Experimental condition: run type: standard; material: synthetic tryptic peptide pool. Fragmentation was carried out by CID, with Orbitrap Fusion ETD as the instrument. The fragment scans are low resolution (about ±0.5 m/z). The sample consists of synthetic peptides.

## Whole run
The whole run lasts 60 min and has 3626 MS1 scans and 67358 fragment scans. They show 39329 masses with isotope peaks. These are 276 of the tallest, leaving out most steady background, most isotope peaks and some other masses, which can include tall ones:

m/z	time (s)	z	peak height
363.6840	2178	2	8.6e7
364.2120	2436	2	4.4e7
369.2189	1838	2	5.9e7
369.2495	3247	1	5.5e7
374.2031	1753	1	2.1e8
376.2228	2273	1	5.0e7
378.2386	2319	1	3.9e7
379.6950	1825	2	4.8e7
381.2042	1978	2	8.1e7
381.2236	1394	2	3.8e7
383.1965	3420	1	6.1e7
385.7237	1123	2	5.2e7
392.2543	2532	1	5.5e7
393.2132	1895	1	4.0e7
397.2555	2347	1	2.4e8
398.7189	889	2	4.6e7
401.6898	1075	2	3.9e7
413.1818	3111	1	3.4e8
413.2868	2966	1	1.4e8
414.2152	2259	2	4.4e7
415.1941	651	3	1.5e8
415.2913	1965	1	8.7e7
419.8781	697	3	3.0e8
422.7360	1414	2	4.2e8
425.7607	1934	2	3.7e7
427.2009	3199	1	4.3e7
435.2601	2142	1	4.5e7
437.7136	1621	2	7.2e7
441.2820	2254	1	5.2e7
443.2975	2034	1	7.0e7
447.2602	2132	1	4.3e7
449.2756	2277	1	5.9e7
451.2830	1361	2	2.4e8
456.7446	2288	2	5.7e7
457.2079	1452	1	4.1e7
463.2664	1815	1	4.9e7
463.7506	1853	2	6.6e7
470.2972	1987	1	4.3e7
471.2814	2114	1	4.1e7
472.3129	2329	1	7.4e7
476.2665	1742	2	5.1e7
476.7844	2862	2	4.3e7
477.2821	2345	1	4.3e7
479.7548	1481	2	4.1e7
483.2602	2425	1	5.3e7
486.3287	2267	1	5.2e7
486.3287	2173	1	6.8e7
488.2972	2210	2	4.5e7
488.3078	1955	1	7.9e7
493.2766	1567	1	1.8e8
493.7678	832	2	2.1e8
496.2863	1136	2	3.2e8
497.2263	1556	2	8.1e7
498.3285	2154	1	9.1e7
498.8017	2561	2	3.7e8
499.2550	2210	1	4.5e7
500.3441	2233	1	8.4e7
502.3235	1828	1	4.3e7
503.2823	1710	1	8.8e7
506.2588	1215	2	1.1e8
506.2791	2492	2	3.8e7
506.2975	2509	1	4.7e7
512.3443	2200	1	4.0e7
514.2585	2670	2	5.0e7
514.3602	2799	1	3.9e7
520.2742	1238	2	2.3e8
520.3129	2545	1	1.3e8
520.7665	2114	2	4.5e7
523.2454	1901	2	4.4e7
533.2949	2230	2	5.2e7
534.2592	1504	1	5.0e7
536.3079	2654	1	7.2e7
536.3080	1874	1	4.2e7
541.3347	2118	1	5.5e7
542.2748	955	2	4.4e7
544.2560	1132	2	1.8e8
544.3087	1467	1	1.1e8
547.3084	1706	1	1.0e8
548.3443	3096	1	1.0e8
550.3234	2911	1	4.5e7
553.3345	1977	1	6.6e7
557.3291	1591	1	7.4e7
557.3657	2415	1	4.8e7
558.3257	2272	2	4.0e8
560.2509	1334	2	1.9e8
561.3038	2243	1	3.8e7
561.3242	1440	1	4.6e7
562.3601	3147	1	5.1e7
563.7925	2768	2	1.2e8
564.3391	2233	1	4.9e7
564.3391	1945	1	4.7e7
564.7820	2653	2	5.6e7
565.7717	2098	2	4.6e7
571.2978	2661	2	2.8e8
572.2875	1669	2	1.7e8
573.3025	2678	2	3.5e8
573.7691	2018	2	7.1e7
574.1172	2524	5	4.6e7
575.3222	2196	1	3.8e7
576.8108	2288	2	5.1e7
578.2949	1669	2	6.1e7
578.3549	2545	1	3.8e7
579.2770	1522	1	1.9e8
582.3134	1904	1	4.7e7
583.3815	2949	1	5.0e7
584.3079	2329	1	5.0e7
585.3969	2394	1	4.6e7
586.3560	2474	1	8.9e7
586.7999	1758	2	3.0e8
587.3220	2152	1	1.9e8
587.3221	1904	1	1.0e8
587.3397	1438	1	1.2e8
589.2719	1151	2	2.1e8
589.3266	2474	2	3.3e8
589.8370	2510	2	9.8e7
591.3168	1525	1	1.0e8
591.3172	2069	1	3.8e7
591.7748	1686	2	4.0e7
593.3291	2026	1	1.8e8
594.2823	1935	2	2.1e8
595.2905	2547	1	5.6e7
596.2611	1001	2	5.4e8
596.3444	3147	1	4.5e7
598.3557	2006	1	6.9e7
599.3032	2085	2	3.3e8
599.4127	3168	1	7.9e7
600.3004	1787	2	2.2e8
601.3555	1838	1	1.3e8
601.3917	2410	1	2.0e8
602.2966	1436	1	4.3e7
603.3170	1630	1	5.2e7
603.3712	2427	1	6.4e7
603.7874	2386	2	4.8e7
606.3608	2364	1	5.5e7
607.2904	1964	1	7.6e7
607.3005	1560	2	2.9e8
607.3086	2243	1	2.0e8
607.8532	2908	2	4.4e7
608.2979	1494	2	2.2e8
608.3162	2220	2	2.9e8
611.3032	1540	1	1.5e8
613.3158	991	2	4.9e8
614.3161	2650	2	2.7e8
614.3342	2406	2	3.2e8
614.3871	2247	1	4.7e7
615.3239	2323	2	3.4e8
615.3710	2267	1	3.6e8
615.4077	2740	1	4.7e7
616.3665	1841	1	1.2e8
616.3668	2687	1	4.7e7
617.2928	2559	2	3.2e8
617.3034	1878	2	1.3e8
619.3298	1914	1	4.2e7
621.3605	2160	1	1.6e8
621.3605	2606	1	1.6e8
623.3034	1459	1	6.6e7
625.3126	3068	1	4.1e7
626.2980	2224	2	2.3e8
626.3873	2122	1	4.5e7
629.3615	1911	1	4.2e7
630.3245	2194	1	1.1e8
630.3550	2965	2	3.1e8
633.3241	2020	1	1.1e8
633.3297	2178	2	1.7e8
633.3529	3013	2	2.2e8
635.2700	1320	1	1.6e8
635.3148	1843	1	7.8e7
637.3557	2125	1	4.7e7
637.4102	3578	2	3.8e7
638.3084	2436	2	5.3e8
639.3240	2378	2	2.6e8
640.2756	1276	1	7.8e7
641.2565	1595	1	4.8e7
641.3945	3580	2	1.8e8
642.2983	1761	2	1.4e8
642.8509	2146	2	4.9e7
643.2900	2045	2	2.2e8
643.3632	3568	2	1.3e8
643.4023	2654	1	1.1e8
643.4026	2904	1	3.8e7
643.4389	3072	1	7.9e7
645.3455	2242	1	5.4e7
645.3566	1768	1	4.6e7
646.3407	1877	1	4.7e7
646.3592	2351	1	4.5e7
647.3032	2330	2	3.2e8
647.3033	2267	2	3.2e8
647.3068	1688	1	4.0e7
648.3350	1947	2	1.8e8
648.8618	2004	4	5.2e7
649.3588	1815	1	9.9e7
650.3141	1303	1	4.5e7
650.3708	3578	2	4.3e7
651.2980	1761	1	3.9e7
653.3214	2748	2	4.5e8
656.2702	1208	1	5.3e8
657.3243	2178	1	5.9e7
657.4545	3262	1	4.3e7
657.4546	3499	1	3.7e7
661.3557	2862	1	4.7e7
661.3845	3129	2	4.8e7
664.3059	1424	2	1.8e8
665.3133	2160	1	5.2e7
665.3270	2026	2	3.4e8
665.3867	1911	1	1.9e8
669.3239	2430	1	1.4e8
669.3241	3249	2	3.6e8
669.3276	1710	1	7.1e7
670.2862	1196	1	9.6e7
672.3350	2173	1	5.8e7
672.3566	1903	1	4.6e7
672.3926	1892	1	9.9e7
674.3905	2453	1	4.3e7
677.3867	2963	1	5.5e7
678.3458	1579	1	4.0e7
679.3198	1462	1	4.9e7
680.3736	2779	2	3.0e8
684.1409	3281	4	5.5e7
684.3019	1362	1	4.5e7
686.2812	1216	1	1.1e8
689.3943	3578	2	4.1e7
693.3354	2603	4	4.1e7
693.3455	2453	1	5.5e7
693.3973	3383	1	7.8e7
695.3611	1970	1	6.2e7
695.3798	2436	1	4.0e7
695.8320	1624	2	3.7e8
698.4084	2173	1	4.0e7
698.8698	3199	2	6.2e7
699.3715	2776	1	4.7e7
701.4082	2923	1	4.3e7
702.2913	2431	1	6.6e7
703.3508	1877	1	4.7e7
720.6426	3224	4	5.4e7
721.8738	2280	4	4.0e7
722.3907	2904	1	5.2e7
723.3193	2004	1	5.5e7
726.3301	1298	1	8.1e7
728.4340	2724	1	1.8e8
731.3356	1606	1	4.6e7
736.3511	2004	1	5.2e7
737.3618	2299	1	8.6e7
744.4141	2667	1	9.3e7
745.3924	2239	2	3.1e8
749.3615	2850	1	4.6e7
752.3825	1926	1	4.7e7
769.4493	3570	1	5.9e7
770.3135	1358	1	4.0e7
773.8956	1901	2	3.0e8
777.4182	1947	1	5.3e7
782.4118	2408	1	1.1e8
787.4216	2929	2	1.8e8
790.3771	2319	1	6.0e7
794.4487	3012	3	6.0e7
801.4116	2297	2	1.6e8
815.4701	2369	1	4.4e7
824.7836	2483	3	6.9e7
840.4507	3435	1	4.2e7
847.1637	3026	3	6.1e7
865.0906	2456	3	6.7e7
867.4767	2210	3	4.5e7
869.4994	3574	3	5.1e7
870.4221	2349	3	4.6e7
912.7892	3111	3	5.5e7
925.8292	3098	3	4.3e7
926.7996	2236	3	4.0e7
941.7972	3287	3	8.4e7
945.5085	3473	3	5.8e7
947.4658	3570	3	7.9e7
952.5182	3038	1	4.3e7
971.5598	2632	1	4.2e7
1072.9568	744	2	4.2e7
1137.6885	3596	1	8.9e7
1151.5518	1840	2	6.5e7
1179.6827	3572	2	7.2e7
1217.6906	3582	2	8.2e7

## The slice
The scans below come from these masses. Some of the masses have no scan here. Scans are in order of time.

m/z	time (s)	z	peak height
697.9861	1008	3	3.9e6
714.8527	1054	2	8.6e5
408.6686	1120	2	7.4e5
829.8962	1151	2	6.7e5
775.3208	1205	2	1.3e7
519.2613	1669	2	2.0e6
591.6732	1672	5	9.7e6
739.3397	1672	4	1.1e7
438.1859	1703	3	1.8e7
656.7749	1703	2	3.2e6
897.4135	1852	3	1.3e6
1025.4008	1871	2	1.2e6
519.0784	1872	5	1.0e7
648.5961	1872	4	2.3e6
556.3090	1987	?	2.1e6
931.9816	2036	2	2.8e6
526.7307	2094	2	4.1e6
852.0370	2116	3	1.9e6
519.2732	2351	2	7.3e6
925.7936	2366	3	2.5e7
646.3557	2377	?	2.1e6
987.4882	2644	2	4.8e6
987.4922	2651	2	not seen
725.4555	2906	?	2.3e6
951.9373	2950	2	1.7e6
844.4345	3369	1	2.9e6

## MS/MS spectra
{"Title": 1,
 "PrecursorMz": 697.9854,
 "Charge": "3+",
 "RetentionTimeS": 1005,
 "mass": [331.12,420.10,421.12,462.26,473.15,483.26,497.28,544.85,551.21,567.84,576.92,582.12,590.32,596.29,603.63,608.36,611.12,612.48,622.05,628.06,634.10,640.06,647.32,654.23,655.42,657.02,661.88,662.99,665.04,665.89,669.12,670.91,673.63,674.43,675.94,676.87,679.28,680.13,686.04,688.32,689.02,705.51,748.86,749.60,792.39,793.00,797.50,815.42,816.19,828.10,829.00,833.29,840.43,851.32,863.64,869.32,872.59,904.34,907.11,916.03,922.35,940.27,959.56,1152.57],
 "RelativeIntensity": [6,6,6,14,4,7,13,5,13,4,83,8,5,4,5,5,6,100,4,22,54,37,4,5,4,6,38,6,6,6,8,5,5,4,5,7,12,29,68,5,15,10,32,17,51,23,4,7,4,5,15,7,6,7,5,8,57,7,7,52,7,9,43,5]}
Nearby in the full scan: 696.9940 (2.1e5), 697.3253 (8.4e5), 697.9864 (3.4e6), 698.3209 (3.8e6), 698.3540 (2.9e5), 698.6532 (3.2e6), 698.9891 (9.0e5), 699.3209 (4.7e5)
Labelled peaks: 331.12 b4-18, 462.26 y4, 576.92 y10^2, 590.32 y5, 596.29 b6, 612.48 y11^2, 640.06 y18^3, 661.88 y12^2, 705.51 y13^2, 748.86 y14^2, 792.39 y15^2, 840.43 y7, 851.32 b9-18, 869.32 b9, 872.59 y16^2, 916.03 y17^2, 940.27 b10, 959.56 y18^2, 1152.57 y10
Leading candidate: SSSSC(cam)SSSVAPSQHLQPM(ox)AK - near certain

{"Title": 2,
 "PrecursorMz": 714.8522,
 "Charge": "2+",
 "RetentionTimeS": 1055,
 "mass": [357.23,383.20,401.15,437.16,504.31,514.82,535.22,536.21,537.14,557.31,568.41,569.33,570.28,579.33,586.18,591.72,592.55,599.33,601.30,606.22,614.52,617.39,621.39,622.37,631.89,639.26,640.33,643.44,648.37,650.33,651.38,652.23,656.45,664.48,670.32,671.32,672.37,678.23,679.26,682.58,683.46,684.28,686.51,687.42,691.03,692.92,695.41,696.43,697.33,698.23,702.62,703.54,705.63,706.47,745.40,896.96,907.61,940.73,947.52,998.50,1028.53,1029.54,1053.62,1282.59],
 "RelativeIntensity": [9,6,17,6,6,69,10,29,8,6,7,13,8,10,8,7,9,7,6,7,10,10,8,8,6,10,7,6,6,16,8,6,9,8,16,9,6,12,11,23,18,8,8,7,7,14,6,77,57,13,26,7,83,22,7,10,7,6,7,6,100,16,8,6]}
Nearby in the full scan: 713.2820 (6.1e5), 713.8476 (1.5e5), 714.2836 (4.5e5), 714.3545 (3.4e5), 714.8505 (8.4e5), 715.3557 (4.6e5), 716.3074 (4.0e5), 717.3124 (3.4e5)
Labelled peaks: 383.20 b4-18, 401.15 b4, 504.31 y4, 514.82 y9^2, 579.33 y10^2, 599.33 y5-18, 617.39 y5, 650.33 y12^2, 705.63 precursor-18^2, 745.40 y6, 907.61 b9-18, 1028.53 y9, 1029.54 y9 isotope, 1053.62 b10
Leading candidate: EAAEPGEQLQTQK - near certain

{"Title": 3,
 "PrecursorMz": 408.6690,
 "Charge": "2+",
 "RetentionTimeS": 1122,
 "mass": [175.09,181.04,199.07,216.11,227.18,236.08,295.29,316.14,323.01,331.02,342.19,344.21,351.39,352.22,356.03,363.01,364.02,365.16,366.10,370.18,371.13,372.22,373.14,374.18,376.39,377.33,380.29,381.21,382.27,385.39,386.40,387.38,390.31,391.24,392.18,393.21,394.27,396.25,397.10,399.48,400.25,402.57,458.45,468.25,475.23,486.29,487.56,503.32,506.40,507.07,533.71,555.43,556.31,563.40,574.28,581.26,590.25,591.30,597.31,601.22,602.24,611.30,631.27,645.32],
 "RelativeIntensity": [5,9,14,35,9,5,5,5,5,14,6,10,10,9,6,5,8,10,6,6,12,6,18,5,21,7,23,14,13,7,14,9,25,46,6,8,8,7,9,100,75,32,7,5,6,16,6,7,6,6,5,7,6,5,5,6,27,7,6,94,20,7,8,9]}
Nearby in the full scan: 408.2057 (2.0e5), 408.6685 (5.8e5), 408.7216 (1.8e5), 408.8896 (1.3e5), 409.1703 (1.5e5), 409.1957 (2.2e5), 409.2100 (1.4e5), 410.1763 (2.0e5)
Labelled peaks: 199.07 b2-17, 216.11 b2, 236.08 y2, 331.02 b3, 365.16 y6^2, 373.14 y3, 374.18 y3 isotope, 399.48 precursor-18^2, 486.29 y4, 581.26 b5, 601.22 y5, 602.24 y5 isotope
Leading candidate: SQDLHC(cam)G - near certain

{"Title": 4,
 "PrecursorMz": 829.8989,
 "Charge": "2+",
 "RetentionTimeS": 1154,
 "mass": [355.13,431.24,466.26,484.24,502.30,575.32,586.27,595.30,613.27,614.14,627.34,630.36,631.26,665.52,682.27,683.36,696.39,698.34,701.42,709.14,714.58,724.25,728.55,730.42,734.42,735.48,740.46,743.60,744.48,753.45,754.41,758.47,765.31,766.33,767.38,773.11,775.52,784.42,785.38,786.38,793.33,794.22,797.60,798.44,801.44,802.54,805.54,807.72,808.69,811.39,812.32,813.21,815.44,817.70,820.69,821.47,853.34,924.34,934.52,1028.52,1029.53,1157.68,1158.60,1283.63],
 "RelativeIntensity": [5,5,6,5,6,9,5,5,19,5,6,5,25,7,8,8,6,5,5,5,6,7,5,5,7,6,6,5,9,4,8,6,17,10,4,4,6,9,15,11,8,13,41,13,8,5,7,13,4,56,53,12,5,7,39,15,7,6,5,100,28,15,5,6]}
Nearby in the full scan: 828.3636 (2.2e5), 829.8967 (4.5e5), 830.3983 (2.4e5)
Relative to scan 2, the neutral mass is about 230.09 Da heavier. The peaks in common include that scan's y9. Moved by the same mass: scan 2's b4 to 631.26 (b6 here), b10 to 1283.63 (b12 here).
Labelled peaks: 431.24 b4, 466.26 y8^2, 484.24 b5-18, 502.30 b5, 613.27 b6-18, 614.14 b6-18 isotope, 631.26 b6, 785.38 b8, 820.69 precursor-18^2, 1028.52 y9, 1029.53 y9 isotope, 1157.68 y10, 1158.60 y10 isotope, 1283.63 b12
Leading candidate: TEEAAEPGEQLQTQK - near certain

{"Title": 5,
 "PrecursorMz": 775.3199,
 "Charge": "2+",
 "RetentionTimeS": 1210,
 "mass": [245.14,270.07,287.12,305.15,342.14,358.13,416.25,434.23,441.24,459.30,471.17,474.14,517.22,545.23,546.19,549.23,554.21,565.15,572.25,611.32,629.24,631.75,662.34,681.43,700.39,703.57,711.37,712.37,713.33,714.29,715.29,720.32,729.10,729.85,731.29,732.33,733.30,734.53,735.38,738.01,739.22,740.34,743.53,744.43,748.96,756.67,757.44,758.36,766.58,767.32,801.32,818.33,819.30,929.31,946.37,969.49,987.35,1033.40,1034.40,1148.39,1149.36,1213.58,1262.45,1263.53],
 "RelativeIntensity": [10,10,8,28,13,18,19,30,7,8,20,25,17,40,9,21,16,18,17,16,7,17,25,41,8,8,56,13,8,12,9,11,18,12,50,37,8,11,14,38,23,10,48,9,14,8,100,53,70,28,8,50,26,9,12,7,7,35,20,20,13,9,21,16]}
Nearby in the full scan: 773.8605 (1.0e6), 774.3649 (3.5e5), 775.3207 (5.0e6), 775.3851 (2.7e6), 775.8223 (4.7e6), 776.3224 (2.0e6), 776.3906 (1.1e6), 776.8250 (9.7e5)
Labelled peaks: 270.07 b3-18, 474.14 y4, 517.22 b5, 545.23 y5, 546.19 y5 isotope, 631.75 y11^2, 681.43 y12^2, 714.29 b7-18 or y6-17, 731.29 y6, 738.01 b13^2, 766.58 precursor-18^2, 818.33 y7, 929.31 y8-17, 946.37 y8, 987.35 b9-18, 1033.40 y9, 1034.40 y9 isotope, 1148.39 y10, 1149.36 y10 isotope, 1213.58 b11, 1262.45 y11, 1263.53 y11 isotope
Leading candidate: TSVNDSQSWAHNM(ox)G - near certain

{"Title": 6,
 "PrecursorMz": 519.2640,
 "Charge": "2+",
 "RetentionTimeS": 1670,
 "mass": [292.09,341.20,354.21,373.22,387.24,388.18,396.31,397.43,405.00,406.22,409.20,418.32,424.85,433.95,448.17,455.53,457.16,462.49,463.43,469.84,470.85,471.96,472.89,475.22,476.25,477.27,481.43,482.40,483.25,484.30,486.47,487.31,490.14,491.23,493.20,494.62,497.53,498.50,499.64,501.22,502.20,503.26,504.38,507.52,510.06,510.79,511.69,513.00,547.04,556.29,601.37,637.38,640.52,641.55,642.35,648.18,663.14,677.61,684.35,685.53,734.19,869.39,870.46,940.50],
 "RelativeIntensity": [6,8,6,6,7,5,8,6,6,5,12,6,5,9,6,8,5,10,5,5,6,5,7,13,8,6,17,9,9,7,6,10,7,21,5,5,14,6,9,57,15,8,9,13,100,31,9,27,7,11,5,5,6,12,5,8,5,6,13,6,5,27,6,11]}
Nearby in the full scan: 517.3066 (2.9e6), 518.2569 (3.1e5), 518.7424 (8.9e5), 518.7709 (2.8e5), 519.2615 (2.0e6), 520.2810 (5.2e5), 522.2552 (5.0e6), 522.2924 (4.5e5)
Labelled peaks: 354.21 b4, 409.20 y3, 510.06 precursor-18^2, 556.29 y4, 684.35 y5, 685.53 y5 isotope, 869.39 y7, 870.46 y7 isotope, 940.50 y8
Leading candidate: PAGQQFSFR - near certain

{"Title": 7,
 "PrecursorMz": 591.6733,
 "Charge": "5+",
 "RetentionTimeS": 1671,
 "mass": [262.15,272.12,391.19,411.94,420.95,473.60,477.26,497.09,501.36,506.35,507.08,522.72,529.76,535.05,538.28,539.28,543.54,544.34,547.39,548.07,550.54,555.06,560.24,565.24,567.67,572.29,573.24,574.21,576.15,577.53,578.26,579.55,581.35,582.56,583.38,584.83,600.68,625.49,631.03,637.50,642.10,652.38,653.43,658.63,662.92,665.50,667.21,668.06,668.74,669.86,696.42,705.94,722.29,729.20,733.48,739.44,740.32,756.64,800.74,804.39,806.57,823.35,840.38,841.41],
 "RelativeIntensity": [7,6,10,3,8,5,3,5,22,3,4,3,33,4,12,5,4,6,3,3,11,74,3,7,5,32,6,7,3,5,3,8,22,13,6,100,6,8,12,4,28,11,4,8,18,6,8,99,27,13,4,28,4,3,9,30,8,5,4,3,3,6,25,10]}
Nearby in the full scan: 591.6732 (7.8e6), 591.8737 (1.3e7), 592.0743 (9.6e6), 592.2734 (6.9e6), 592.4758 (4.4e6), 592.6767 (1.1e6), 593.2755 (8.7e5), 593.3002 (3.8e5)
Labelled peaks: 262.15 y2, 272.12 b2, 391.19 y3, 538.28 y4, 539.28 y4 isotope, 652.38 y5, 653.43 y5 isotope, 662.92 y11^2, 668.06 b17^3, 705.94 b18^3, 722.29 y6-17, 739.44 y6, 740.32 y6 isotope, 823.35 y7-17, 840.38 y7, 841.41 y7 isotope
Leading candidate: RDQHSQGDVENNHIENQLTSNFESR - very likely

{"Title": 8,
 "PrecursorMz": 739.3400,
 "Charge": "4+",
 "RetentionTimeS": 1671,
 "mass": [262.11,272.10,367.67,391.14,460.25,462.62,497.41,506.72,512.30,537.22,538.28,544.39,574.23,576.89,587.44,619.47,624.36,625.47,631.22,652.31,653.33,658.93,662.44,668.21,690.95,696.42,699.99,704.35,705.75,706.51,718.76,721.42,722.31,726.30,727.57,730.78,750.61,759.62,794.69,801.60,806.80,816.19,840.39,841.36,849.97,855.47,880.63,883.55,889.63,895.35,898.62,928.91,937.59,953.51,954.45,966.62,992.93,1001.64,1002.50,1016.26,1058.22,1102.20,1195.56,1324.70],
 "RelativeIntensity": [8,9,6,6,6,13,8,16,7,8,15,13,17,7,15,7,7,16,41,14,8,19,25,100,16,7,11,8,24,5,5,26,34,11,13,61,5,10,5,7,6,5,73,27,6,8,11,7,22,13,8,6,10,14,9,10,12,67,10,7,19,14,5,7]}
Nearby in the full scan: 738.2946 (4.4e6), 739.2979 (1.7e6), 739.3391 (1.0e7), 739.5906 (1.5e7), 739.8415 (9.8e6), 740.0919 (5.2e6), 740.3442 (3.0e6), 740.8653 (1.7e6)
Same neutral mass as scan 7, at another charge and at about the same time. Recurring here: that scan's b2, b17^3, b18^3, y2, y3, y4, y5 and y7.
Labelled peaks: 262.11 y2, 272.10 b2, 391.14 y3, 462.62 b8^2, 506.72 b13^3, 512.30 b9^2, 537.22 b4, 538.28 y4, 544.39 b14^3, 576.89 b10^2, 587.44 b15^3, 624.36 b5, 652.31 y5, 668.21 b17^3, 690.95 b12^2, 705.75 b18^3, 721.42 y6-18, 722.31 y6-17, 759.62 b13^2, 816.19 b14^2, 840.39 y7, 841.36 y7 isotope, 880.63 b15^2, 895.35 y23^3, 937.59 b16^2, 953.51 y8, 954.45 y8 isotope, 966.62 y16^2, 992.93 b17-17^2 or b17-18^2, 1001.64 b17^2, 1016.26 y17^2, 1058.22 b18^2, 1102.20 y19^2, 1195.56 y10, 1324.70 y11
Leading candidate: RDQHSQGDVENNHIENQLTSNFESR - near certain

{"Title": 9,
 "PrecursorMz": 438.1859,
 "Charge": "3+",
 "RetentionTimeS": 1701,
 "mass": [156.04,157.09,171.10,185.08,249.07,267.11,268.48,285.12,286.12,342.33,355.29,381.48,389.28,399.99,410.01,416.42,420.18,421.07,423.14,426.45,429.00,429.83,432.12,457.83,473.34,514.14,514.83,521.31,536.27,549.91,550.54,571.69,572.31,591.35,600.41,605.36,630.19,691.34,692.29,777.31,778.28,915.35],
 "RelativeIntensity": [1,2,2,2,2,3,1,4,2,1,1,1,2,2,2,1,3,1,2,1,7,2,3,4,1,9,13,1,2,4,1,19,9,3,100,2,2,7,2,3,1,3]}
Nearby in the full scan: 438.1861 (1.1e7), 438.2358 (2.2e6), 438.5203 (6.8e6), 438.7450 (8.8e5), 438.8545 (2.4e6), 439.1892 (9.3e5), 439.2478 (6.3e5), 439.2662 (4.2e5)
Labelled peaks: 171.10 b2, 267.11 y2-18, 285.12 y2, 432.12 precursor-18^3, 514.14 y8^2, 514.83 b9^2, 536.27 b5, 571.69 y9^2, 591.35 y10-18^2, 600.41 y10^2, 630.19 y5, 777.31 y6, 778.28 y6 isotope
Leading candidate: LGDIHFDDDEH - near certain

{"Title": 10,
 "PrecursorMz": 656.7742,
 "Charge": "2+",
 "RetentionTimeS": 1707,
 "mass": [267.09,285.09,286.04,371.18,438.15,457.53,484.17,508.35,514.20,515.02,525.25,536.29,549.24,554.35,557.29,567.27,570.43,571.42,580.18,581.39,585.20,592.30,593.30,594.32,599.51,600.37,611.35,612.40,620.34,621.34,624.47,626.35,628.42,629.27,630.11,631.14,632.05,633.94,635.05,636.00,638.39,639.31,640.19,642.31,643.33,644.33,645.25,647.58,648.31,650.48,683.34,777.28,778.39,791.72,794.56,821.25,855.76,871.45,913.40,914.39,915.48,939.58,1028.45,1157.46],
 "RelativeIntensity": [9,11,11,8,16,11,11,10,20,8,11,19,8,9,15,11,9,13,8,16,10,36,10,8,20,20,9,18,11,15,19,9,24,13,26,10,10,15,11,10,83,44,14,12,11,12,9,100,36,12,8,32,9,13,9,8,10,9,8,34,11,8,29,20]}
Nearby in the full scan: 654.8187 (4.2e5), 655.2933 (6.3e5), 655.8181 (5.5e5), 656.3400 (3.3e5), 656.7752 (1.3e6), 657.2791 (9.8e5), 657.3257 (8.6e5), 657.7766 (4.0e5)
The same neutral mass as scan 9, in a different charge state and at about the same time. The peaks in common include scan 9's b5, y2, y5, y6, y8^2 and y10^2.
Labelled peaks: 267.09 y2-18, 285.09 y2, 371.18 a4, 514.20 y8^2, 536.29 b5, 600.37 y10^2, 630.11 y5, 631.14 y5 isotope, 647.58 precursor-18^2, 683.34 b6, 777.28 y6, 778.39 y6 isotope, 913.40 b8, 914.39 y7, 915.48 y7 isotope, 1028.45 b9, 1157.46 b10
Leading candidate: LGDIHFDDDEH - near certain

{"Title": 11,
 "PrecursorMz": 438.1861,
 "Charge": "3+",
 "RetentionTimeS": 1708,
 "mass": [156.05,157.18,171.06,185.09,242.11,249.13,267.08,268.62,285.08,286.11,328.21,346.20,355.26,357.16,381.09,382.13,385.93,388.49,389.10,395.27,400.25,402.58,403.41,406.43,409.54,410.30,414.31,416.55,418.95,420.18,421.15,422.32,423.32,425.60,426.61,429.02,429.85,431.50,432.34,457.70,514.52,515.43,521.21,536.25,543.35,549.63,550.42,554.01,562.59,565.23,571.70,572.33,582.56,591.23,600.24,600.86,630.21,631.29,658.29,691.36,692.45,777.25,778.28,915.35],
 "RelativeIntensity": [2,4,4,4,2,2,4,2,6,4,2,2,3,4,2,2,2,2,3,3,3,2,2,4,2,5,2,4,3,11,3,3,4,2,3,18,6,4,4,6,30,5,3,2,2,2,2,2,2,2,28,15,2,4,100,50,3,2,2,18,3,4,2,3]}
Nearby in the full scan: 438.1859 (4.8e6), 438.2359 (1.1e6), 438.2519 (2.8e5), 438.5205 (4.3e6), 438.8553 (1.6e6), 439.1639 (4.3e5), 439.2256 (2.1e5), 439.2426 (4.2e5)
Same precursor as scan 9 and at about the same time. Shared peaks include scan 9's b2, b5, y2, y5, y6, y9^2 and y10^2.
Labelled peaks: 156.05 y1, 171.06 b2, 267.08 y2-18, 285.08 y2, 389.10 y6^2, 514.52 y8^2 or b9^2, 536.25 b5, 571.70 y9^2, 600.24 y10^2, 630.21 y5, 777.25 y6, 778.28 y6 isotope
Leading candidate: LGDIHFDDDEH - near certain

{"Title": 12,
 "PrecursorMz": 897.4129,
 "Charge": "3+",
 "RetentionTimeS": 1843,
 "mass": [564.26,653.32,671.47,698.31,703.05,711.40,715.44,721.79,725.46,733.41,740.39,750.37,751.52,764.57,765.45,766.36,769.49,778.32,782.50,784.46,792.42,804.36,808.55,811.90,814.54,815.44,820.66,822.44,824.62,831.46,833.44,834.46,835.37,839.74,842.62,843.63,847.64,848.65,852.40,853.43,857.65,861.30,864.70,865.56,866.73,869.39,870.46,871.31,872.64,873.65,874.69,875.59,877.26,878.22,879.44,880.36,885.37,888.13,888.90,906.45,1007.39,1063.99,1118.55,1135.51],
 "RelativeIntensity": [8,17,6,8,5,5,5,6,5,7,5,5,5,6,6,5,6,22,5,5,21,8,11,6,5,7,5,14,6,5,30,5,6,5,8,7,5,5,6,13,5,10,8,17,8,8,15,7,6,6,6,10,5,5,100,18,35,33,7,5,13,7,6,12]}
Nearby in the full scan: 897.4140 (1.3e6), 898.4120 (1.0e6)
Labelled peaks: 564.26 y5, 778.32 b13^2, 792.42 y7, 833.44 b14-18^2, 906.45 y8, 1007.39 y9 or b17^2, 1135.51 y10
Leading candidate: TEESLHQWETSNIQTNDISDQSK - very likely

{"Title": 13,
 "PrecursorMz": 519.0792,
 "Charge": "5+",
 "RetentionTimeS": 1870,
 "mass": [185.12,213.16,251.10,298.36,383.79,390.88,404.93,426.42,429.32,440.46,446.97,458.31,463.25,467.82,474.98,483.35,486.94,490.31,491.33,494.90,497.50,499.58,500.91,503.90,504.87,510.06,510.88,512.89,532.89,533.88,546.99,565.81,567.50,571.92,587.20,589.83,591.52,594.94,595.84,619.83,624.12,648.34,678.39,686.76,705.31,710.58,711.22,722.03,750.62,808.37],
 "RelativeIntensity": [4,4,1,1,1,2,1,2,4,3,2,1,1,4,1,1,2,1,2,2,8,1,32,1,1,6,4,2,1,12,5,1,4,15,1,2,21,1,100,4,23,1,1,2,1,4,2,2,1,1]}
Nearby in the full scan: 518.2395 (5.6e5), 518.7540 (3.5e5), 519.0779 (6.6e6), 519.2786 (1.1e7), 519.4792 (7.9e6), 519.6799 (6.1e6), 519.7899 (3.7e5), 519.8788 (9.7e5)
Labelled peaks: 185.12 a2, 213.16 b2, 429.32 y12^3, 467.82 y13^3, 497.50 b10^2, 500.91 y14^3, 533.88 y15^3, 546.99 b11^2, 567.50 b17^3, 571.92 y16^3, 591.52 b6, 710.58 y21^3
Leading candidate: VLIHAGGC(cam)ANVVDHQGASPLHLAVR - near certain

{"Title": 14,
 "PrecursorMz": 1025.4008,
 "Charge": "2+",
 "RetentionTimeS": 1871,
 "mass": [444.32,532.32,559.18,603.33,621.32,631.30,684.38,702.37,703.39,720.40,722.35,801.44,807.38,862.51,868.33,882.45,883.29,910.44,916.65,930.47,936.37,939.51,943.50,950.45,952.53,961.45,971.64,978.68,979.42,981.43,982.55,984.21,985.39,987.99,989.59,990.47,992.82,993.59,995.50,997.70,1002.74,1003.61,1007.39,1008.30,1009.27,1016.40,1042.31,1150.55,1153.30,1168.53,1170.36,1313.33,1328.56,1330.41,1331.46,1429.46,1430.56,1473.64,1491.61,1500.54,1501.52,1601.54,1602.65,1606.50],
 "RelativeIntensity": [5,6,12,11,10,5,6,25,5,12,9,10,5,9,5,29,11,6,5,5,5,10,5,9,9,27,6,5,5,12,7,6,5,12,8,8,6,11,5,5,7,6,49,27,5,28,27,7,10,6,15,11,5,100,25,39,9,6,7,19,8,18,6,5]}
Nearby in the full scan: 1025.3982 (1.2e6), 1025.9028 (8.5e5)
Labelled peaks: 444.32 y4, 532.32 b5-18, 559.18 y5, 603.33 b6-18, 621.32 b6, 702.37 b7-18, 720.40 b7, 722.35 y6, 801.44 y13^2, 939.51 y15^2, 952.53 b15^2, 987.99 b16^2, 990.47 b9-18, 1016.40 precursor-18^2, 1042.31 y8, 1150.55 b10-18, 1153.30 y9-17, 1168.53 b10, 1170.36 y9, 1313.33 y10-17, 1328.56 b11, 1330.41 y10, 1331.46 y10 isotope, 1429.46 y11, 1430.56 y11 isotope, 1473.64 b12-18, 1491.61 b12, 1500.54 y12, 1501.52 y12 isotope, 1601.54 y13, 1602.65 y13 isotope, 1606.50 b13
Leading candidate: ATLYTAVC(cam)QC(cam)C(cam)YDC(cam)HAG - near certain

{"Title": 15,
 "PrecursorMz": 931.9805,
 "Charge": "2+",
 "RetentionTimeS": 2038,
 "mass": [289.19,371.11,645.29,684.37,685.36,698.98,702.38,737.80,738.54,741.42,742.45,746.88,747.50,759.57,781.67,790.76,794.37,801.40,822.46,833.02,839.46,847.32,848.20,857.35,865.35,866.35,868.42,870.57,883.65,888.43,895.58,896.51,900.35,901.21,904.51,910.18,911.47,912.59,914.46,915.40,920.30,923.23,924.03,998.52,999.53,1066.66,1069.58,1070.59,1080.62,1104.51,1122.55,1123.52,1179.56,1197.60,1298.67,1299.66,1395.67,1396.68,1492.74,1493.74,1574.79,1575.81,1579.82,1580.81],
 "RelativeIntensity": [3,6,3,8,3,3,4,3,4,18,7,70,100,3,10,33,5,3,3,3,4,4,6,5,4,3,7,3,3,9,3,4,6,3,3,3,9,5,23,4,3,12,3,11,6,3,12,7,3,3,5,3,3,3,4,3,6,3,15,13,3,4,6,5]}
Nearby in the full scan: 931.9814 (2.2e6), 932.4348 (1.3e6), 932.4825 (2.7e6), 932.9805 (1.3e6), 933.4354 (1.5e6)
Labelled peaks: 289.19 y3, 371.11 b3, 684.37 y7, 685.36 y7 isotope, 741.42 y8, 742.45 y8 isotope, 746.88 y16^2, 781.67 y17-18^2, 790.76 y17^2, 794.37 b7, 847.32 b8-18, 865.35 b8, 911.47 y10, 912.59 y10 isotope, 923.23 precursor-18^2, 998.52 y11, 999.53 y11 isotope, 1069.58 y12, 1070.59 y12 isotope, 1104.51 b11-18, 1122.55 b11, 1123.52 b11 isotope, 1197.60 y13, 1298.67 y14, 1299.66 y14 isotope, 1395.67 y15, 1396.68 y15 isotope, 1492.74 y16, 1493.74 y16 isotope, 1574.79 b16, 1575.81 b16 isotope, 1579.82 y17, 1580.81 y17 isotope
Leading candidate: PWSPPTQASGLGPQAVGGR - near certain

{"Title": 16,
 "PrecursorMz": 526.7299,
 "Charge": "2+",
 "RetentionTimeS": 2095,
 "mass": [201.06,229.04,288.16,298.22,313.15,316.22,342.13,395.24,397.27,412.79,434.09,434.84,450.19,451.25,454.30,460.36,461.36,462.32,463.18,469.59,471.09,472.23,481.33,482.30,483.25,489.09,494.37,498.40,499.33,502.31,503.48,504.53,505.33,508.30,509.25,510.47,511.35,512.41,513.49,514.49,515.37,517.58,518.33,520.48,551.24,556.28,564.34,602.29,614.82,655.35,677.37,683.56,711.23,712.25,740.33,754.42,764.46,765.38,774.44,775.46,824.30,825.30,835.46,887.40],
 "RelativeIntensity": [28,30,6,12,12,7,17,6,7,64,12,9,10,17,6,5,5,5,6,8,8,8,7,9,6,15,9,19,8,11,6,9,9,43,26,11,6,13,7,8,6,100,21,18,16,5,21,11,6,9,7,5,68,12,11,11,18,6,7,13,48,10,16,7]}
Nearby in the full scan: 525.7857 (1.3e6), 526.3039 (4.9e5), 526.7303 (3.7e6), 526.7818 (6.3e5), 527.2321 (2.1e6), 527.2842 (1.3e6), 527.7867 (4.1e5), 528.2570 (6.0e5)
Labelled peaks: 201.06 a2, 229.04 b2, 313.15 y2, 342.13 b3, 412.79 y6^2, 450.19 y3, 502.31 b4, 517.58 precursor-18^2, 551.24 y4, 711.23 y5, 712.25 y5 isotope, 740.33 b6, 824.30 y6, 825.30 y6 isotope, 887.40 b7
Leading candidate: DLIC(cam)THFM(ox) - near certain

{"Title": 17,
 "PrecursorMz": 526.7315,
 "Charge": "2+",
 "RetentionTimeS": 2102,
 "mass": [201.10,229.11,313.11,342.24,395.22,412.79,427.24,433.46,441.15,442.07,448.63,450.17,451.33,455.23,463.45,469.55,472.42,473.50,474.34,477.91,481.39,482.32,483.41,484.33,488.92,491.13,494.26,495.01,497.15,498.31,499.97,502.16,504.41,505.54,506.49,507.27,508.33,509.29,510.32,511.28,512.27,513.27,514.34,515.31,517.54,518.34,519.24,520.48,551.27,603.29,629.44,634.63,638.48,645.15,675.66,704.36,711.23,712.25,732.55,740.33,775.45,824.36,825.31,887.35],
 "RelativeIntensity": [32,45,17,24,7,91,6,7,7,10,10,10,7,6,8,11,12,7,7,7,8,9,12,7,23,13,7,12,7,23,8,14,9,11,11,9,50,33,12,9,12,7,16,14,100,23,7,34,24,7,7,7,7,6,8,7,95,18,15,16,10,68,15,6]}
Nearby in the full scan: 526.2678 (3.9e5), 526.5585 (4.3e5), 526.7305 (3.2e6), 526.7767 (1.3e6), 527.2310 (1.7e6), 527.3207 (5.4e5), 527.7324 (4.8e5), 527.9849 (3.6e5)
The same precursor as scan 16 and at about the same time. The peaks in common include that scan's b6, b7, y2, y3, y4, y5, y6 and y6^2.
Labelled peaks: 201.10 a2, 229.11 b2, 313.11 y2, 342.24 b3, 412.79 y6^2, 450.17 y3, 502.16 b4, 517.54 precursor-18^2, 551.27 y4, 603.29 b5, 711.23 y5, 712.25 y5 isotope, 740.33 b6, 824.36 y6, 825.31 y6 isotope, 887.35 b7
Leading candidate: DLIC(cam)THFM(ox) - near certain

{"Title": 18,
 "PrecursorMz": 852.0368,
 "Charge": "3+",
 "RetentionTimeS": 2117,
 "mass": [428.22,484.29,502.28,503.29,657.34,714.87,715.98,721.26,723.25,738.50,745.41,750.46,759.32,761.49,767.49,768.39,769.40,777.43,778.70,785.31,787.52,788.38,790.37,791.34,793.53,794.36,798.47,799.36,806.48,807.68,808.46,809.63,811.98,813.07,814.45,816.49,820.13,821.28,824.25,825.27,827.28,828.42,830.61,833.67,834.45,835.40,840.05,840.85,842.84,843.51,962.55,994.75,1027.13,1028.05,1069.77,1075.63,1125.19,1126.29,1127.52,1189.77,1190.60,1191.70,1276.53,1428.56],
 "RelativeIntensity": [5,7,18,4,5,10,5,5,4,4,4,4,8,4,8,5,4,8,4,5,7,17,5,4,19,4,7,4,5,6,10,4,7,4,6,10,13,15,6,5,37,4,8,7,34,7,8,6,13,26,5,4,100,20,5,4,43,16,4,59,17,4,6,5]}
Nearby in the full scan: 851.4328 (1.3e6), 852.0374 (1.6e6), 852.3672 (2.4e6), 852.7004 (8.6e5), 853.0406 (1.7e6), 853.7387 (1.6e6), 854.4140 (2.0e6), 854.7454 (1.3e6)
Labelled peaks: 484.29 y5-18, 502.28 y5, 503.29 y5 isotope, 657.34 b11^2, 793.53 b20^3, 806.48 y14^2, 827.28 b21^3, 962.55 b16^2, 1027.13 b17^2, 1075.63 b18^2, 1125.19 b19^2, 1189.77 b20^2, 1428.56 b12
Leading candidate: SSC(cam)PVHDC(cam)PSWDPERLEPVETG - very likely

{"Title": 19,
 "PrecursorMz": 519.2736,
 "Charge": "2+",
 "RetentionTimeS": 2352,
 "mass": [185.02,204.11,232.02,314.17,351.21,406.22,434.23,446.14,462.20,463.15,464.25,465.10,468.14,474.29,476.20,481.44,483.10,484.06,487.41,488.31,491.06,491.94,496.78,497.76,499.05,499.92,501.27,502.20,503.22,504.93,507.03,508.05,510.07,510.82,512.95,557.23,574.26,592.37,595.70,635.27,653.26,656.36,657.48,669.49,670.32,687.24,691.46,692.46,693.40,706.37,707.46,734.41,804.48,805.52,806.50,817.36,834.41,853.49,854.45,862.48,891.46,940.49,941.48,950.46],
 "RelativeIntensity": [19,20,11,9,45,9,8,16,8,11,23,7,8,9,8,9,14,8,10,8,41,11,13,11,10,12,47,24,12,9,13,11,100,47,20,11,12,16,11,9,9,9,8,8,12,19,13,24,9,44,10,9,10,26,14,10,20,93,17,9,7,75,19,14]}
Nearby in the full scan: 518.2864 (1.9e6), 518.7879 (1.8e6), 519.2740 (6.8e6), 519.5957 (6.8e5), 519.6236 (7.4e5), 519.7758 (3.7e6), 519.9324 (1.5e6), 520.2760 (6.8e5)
Labelled peaks: 185.02 b2, 204.11 y2, 314.17 b3-18, 351.21 y3, 446.14 b4, 464.25 y4, 465.10 y4 isotope, 510.07 precursor-18^2, 557.23 b5-17, 574.26 b5, 592.37 y5, 669.49 b6-18, 670.32 b6-17, 687.24 b6, 706.37 y6, 707.46 y6 isotope, 817.36 b7-17, 834.41 b7, 853.49 y7, 854.45 y7 isotope, 891.46 b8, 940.49 y8, 941.48 y8 isotope
Leading candidate: PSFNQLFGK - near certain

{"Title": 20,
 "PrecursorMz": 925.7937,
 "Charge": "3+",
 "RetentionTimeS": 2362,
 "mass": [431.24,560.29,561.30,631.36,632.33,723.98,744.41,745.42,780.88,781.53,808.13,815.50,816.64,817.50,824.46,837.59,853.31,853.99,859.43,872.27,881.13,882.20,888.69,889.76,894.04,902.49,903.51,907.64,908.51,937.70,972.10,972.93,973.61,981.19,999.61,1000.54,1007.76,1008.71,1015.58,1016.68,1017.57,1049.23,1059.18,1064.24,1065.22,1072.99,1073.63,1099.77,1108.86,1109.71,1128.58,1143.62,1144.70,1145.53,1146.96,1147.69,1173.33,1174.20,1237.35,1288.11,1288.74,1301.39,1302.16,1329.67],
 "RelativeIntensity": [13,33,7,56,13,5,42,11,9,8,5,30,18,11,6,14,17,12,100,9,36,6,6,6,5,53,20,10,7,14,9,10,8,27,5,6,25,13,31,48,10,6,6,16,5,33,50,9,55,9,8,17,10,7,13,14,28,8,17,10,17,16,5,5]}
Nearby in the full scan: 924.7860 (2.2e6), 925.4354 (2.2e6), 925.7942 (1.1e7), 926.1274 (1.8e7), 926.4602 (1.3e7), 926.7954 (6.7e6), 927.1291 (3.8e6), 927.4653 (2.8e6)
Labelled peaks: 431.24 y3, 560.29 y4, 561.30 y4 isotope, 631.36 y5, 632.33 y5 isotope, 723.98 b14^2, 744.41 y6, 745.42 y6 isotope, 815.50 y7, 816.64 y7 isotope, 824.46 y14^2, 859.43 y23^3 or a9, 881.13 b16^2, 888.69 y15^2, 902.49 y8, 903.51 y8 isotope, 937.70 b17^2, 981.19 b18^2, 1000.54 b10, 1015.58 y9, 1016.68 b19^2, 1049.23 y18^2, 1064.24 b20-18^2, 1072.99 b20^2, 1099.77 b21-18^2, 1108.86 b21^2, 1128.58 b11, 1143.62 y10, 1144.70 y10 isotope, 1146.96 y20^2, 1173.33 b22^2, 1237.35 b23^2, 1288.11 y23^2, 1301.39 b24^2, 1329.67 y11
Leading candidate: AEPGQPVHALQGC(cam)TWQLSALAEQQR - near certain

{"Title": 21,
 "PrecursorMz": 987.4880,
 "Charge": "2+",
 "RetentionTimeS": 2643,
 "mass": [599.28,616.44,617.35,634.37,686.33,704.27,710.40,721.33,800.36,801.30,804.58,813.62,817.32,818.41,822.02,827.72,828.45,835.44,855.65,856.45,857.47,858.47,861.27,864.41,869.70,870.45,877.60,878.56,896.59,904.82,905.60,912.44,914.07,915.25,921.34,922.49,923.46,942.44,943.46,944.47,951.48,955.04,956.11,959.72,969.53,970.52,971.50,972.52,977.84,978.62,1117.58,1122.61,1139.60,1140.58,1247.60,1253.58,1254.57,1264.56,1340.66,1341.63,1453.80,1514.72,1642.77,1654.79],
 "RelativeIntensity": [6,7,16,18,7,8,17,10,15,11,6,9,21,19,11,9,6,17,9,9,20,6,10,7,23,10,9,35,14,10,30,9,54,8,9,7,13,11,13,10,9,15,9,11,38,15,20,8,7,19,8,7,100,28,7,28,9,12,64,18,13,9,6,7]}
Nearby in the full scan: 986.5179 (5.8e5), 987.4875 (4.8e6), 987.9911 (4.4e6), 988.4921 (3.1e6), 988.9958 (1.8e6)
Labelled peaks: 616.44 b6-18, 617.35 b6-17, 634.37 b6, 704.27 b7-17, 710.40 y6, 721.33 b7, 817.32 b8-18, 822.02 b15^2, 835.44 b8, 857.47 y7, 858.47 y7 isotope, 877.60 y16^2, 878.56 b16^2, 914.07 b17^2, 971.50 y8, 972.52 y8 isotope, 978.62 precursor-18^2, 1117.58 b11, 1122.61 y10-17, 1139.60 y10, 1140.58 y10 isotope, 1247.60 b12-17, 1253.58 y11, 1254.57 y11 isotope, 1264.56 b12, 1340.66 y12, 1341.63 y12 isotope, 1453.80 y13, 1514.72 b14, 1642.77 b15, 1654.79 y15
Leading candidate: GYVSNISNPANFHIQLAE - near certain

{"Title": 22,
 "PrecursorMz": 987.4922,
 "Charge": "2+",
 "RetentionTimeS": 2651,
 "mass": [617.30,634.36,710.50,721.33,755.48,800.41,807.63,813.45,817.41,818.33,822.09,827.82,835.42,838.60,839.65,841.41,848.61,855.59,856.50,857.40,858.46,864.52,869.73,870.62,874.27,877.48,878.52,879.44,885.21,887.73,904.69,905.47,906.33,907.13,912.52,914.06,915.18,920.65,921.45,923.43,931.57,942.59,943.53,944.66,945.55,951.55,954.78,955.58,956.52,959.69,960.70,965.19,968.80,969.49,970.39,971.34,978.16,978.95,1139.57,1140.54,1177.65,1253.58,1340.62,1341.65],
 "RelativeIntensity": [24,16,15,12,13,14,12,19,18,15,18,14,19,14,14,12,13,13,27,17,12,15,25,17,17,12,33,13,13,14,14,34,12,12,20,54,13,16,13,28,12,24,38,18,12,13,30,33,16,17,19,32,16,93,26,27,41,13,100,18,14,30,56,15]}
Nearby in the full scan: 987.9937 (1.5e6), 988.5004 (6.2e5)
Same precursor as scan 21 and at about the same time. Shared peaks include scan 21's b17^2, y6, y7, y8, y10, y11, y12 and y16^2.
Labelled peaks: 617.30 b6-17, 634.36 b6, 710.50 y6, 721.33 b7, 817.41 b8-18, 835.42 b8, 857.40 y7, 858.46 y7 isotope, 877.48 y16^2, 878.52 b16^2, 914.06 b17^2, 971.34 y8, 978.16 precursor-18^2, 1139.57 y10, 1140.54 y10 isotope, 1253.58 y11, 1340.62 y12, 1341.65 y12 isotope
Leading candidate: GYVSNISNPANFHIQLAE - near certain

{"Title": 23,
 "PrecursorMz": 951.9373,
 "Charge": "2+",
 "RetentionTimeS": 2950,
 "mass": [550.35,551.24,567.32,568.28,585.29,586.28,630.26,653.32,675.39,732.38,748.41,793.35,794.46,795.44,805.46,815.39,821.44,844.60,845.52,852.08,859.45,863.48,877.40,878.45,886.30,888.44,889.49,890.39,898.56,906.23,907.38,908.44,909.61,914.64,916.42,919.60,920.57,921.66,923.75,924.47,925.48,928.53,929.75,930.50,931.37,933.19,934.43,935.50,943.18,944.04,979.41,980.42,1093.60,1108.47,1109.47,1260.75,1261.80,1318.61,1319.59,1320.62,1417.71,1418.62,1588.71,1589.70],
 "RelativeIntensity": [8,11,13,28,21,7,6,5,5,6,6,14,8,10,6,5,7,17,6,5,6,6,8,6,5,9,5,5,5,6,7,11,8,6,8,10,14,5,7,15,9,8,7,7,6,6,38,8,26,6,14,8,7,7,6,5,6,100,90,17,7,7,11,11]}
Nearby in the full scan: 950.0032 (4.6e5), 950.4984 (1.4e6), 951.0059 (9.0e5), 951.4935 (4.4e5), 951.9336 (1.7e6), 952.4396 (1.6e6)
Labelled peaks: 567.32 b6-18, 568.28 b6-17, 585.29 b6, 586.28 b6 isotope, 630.26 y5, 793.35 y6, 794.46 y6 isotope, 795.44 b8, 844.60 y14^2, 907.38 b9-17, 924.47 b9, 925.48 b9 isotope, 943.18 precursor-18^2, 979.41 y7, 980.42 y7 isotope, 1093.60 b10-17, 1108.47 y8, 1109.47 y8 isotope, 1318.61 y10, 1319.59 y10 isotope, 1417.71 y11, 1418.62 y11 isotope, 1588.71 y13, 1589.70 y13 isotope
Leading candidate: NTVGNVPLEWYDDFPH - near certain

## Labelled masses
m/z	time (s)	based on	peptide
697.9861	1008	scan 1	SSSSC(cam)SSSVAPSQHLQPM(ox)AK
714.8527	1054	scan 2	EAAEPGEQLQTQK
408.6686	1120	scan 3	SQDLHC(cam)G
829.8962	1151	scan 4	TEEAAEPGEQLQTQK
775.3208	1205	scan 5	TSVNDSQSWAHNM(ox)G
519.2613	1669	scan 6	PAGQQFSFR
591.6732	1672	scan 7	RDQHSQGDVENNHIENQLTSNFESR
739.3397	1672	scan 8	RDQHSQGDVENNHIENQLTSNFESR
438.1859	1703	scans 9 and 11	LGDIHFDDDEH
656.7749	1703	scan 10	LGDIHFDDDEH
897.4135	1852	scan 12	TEESLHQWETSNIQTNDISDQSK
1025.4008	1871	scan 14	ATLYTAVC(cam)QC(cam)C(cam)YDC(cam)HAG
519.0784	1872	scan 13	VLIHAGGC(cam)ANVVDHQGASPLHLAVR
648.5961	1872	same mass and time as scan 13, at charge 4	VLIHAGGC(cam)ANVVDHQGASPLHLAVR
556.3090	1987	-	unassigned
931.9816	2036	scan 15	PWSPPTQASGLGPQAVGGR
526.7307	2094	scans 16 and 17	DLIC(cam)THFM(ox)
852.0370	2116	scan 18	SSC(cam)PVHDC(cam)PSWDPERLEPVETG
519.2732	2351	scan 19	PSFNQLFGK
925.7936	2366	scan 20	AEPGQPVHALQGC(cam)TWQLSALAEQQR
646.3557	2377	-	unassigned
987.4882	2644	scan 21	GYVSNISNPANFHIQLAE
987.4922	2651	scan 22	GYVSNISNPANFHIQLAE
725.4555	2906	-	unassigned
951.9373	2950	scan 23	NTVGNVPLEWYDDFPH
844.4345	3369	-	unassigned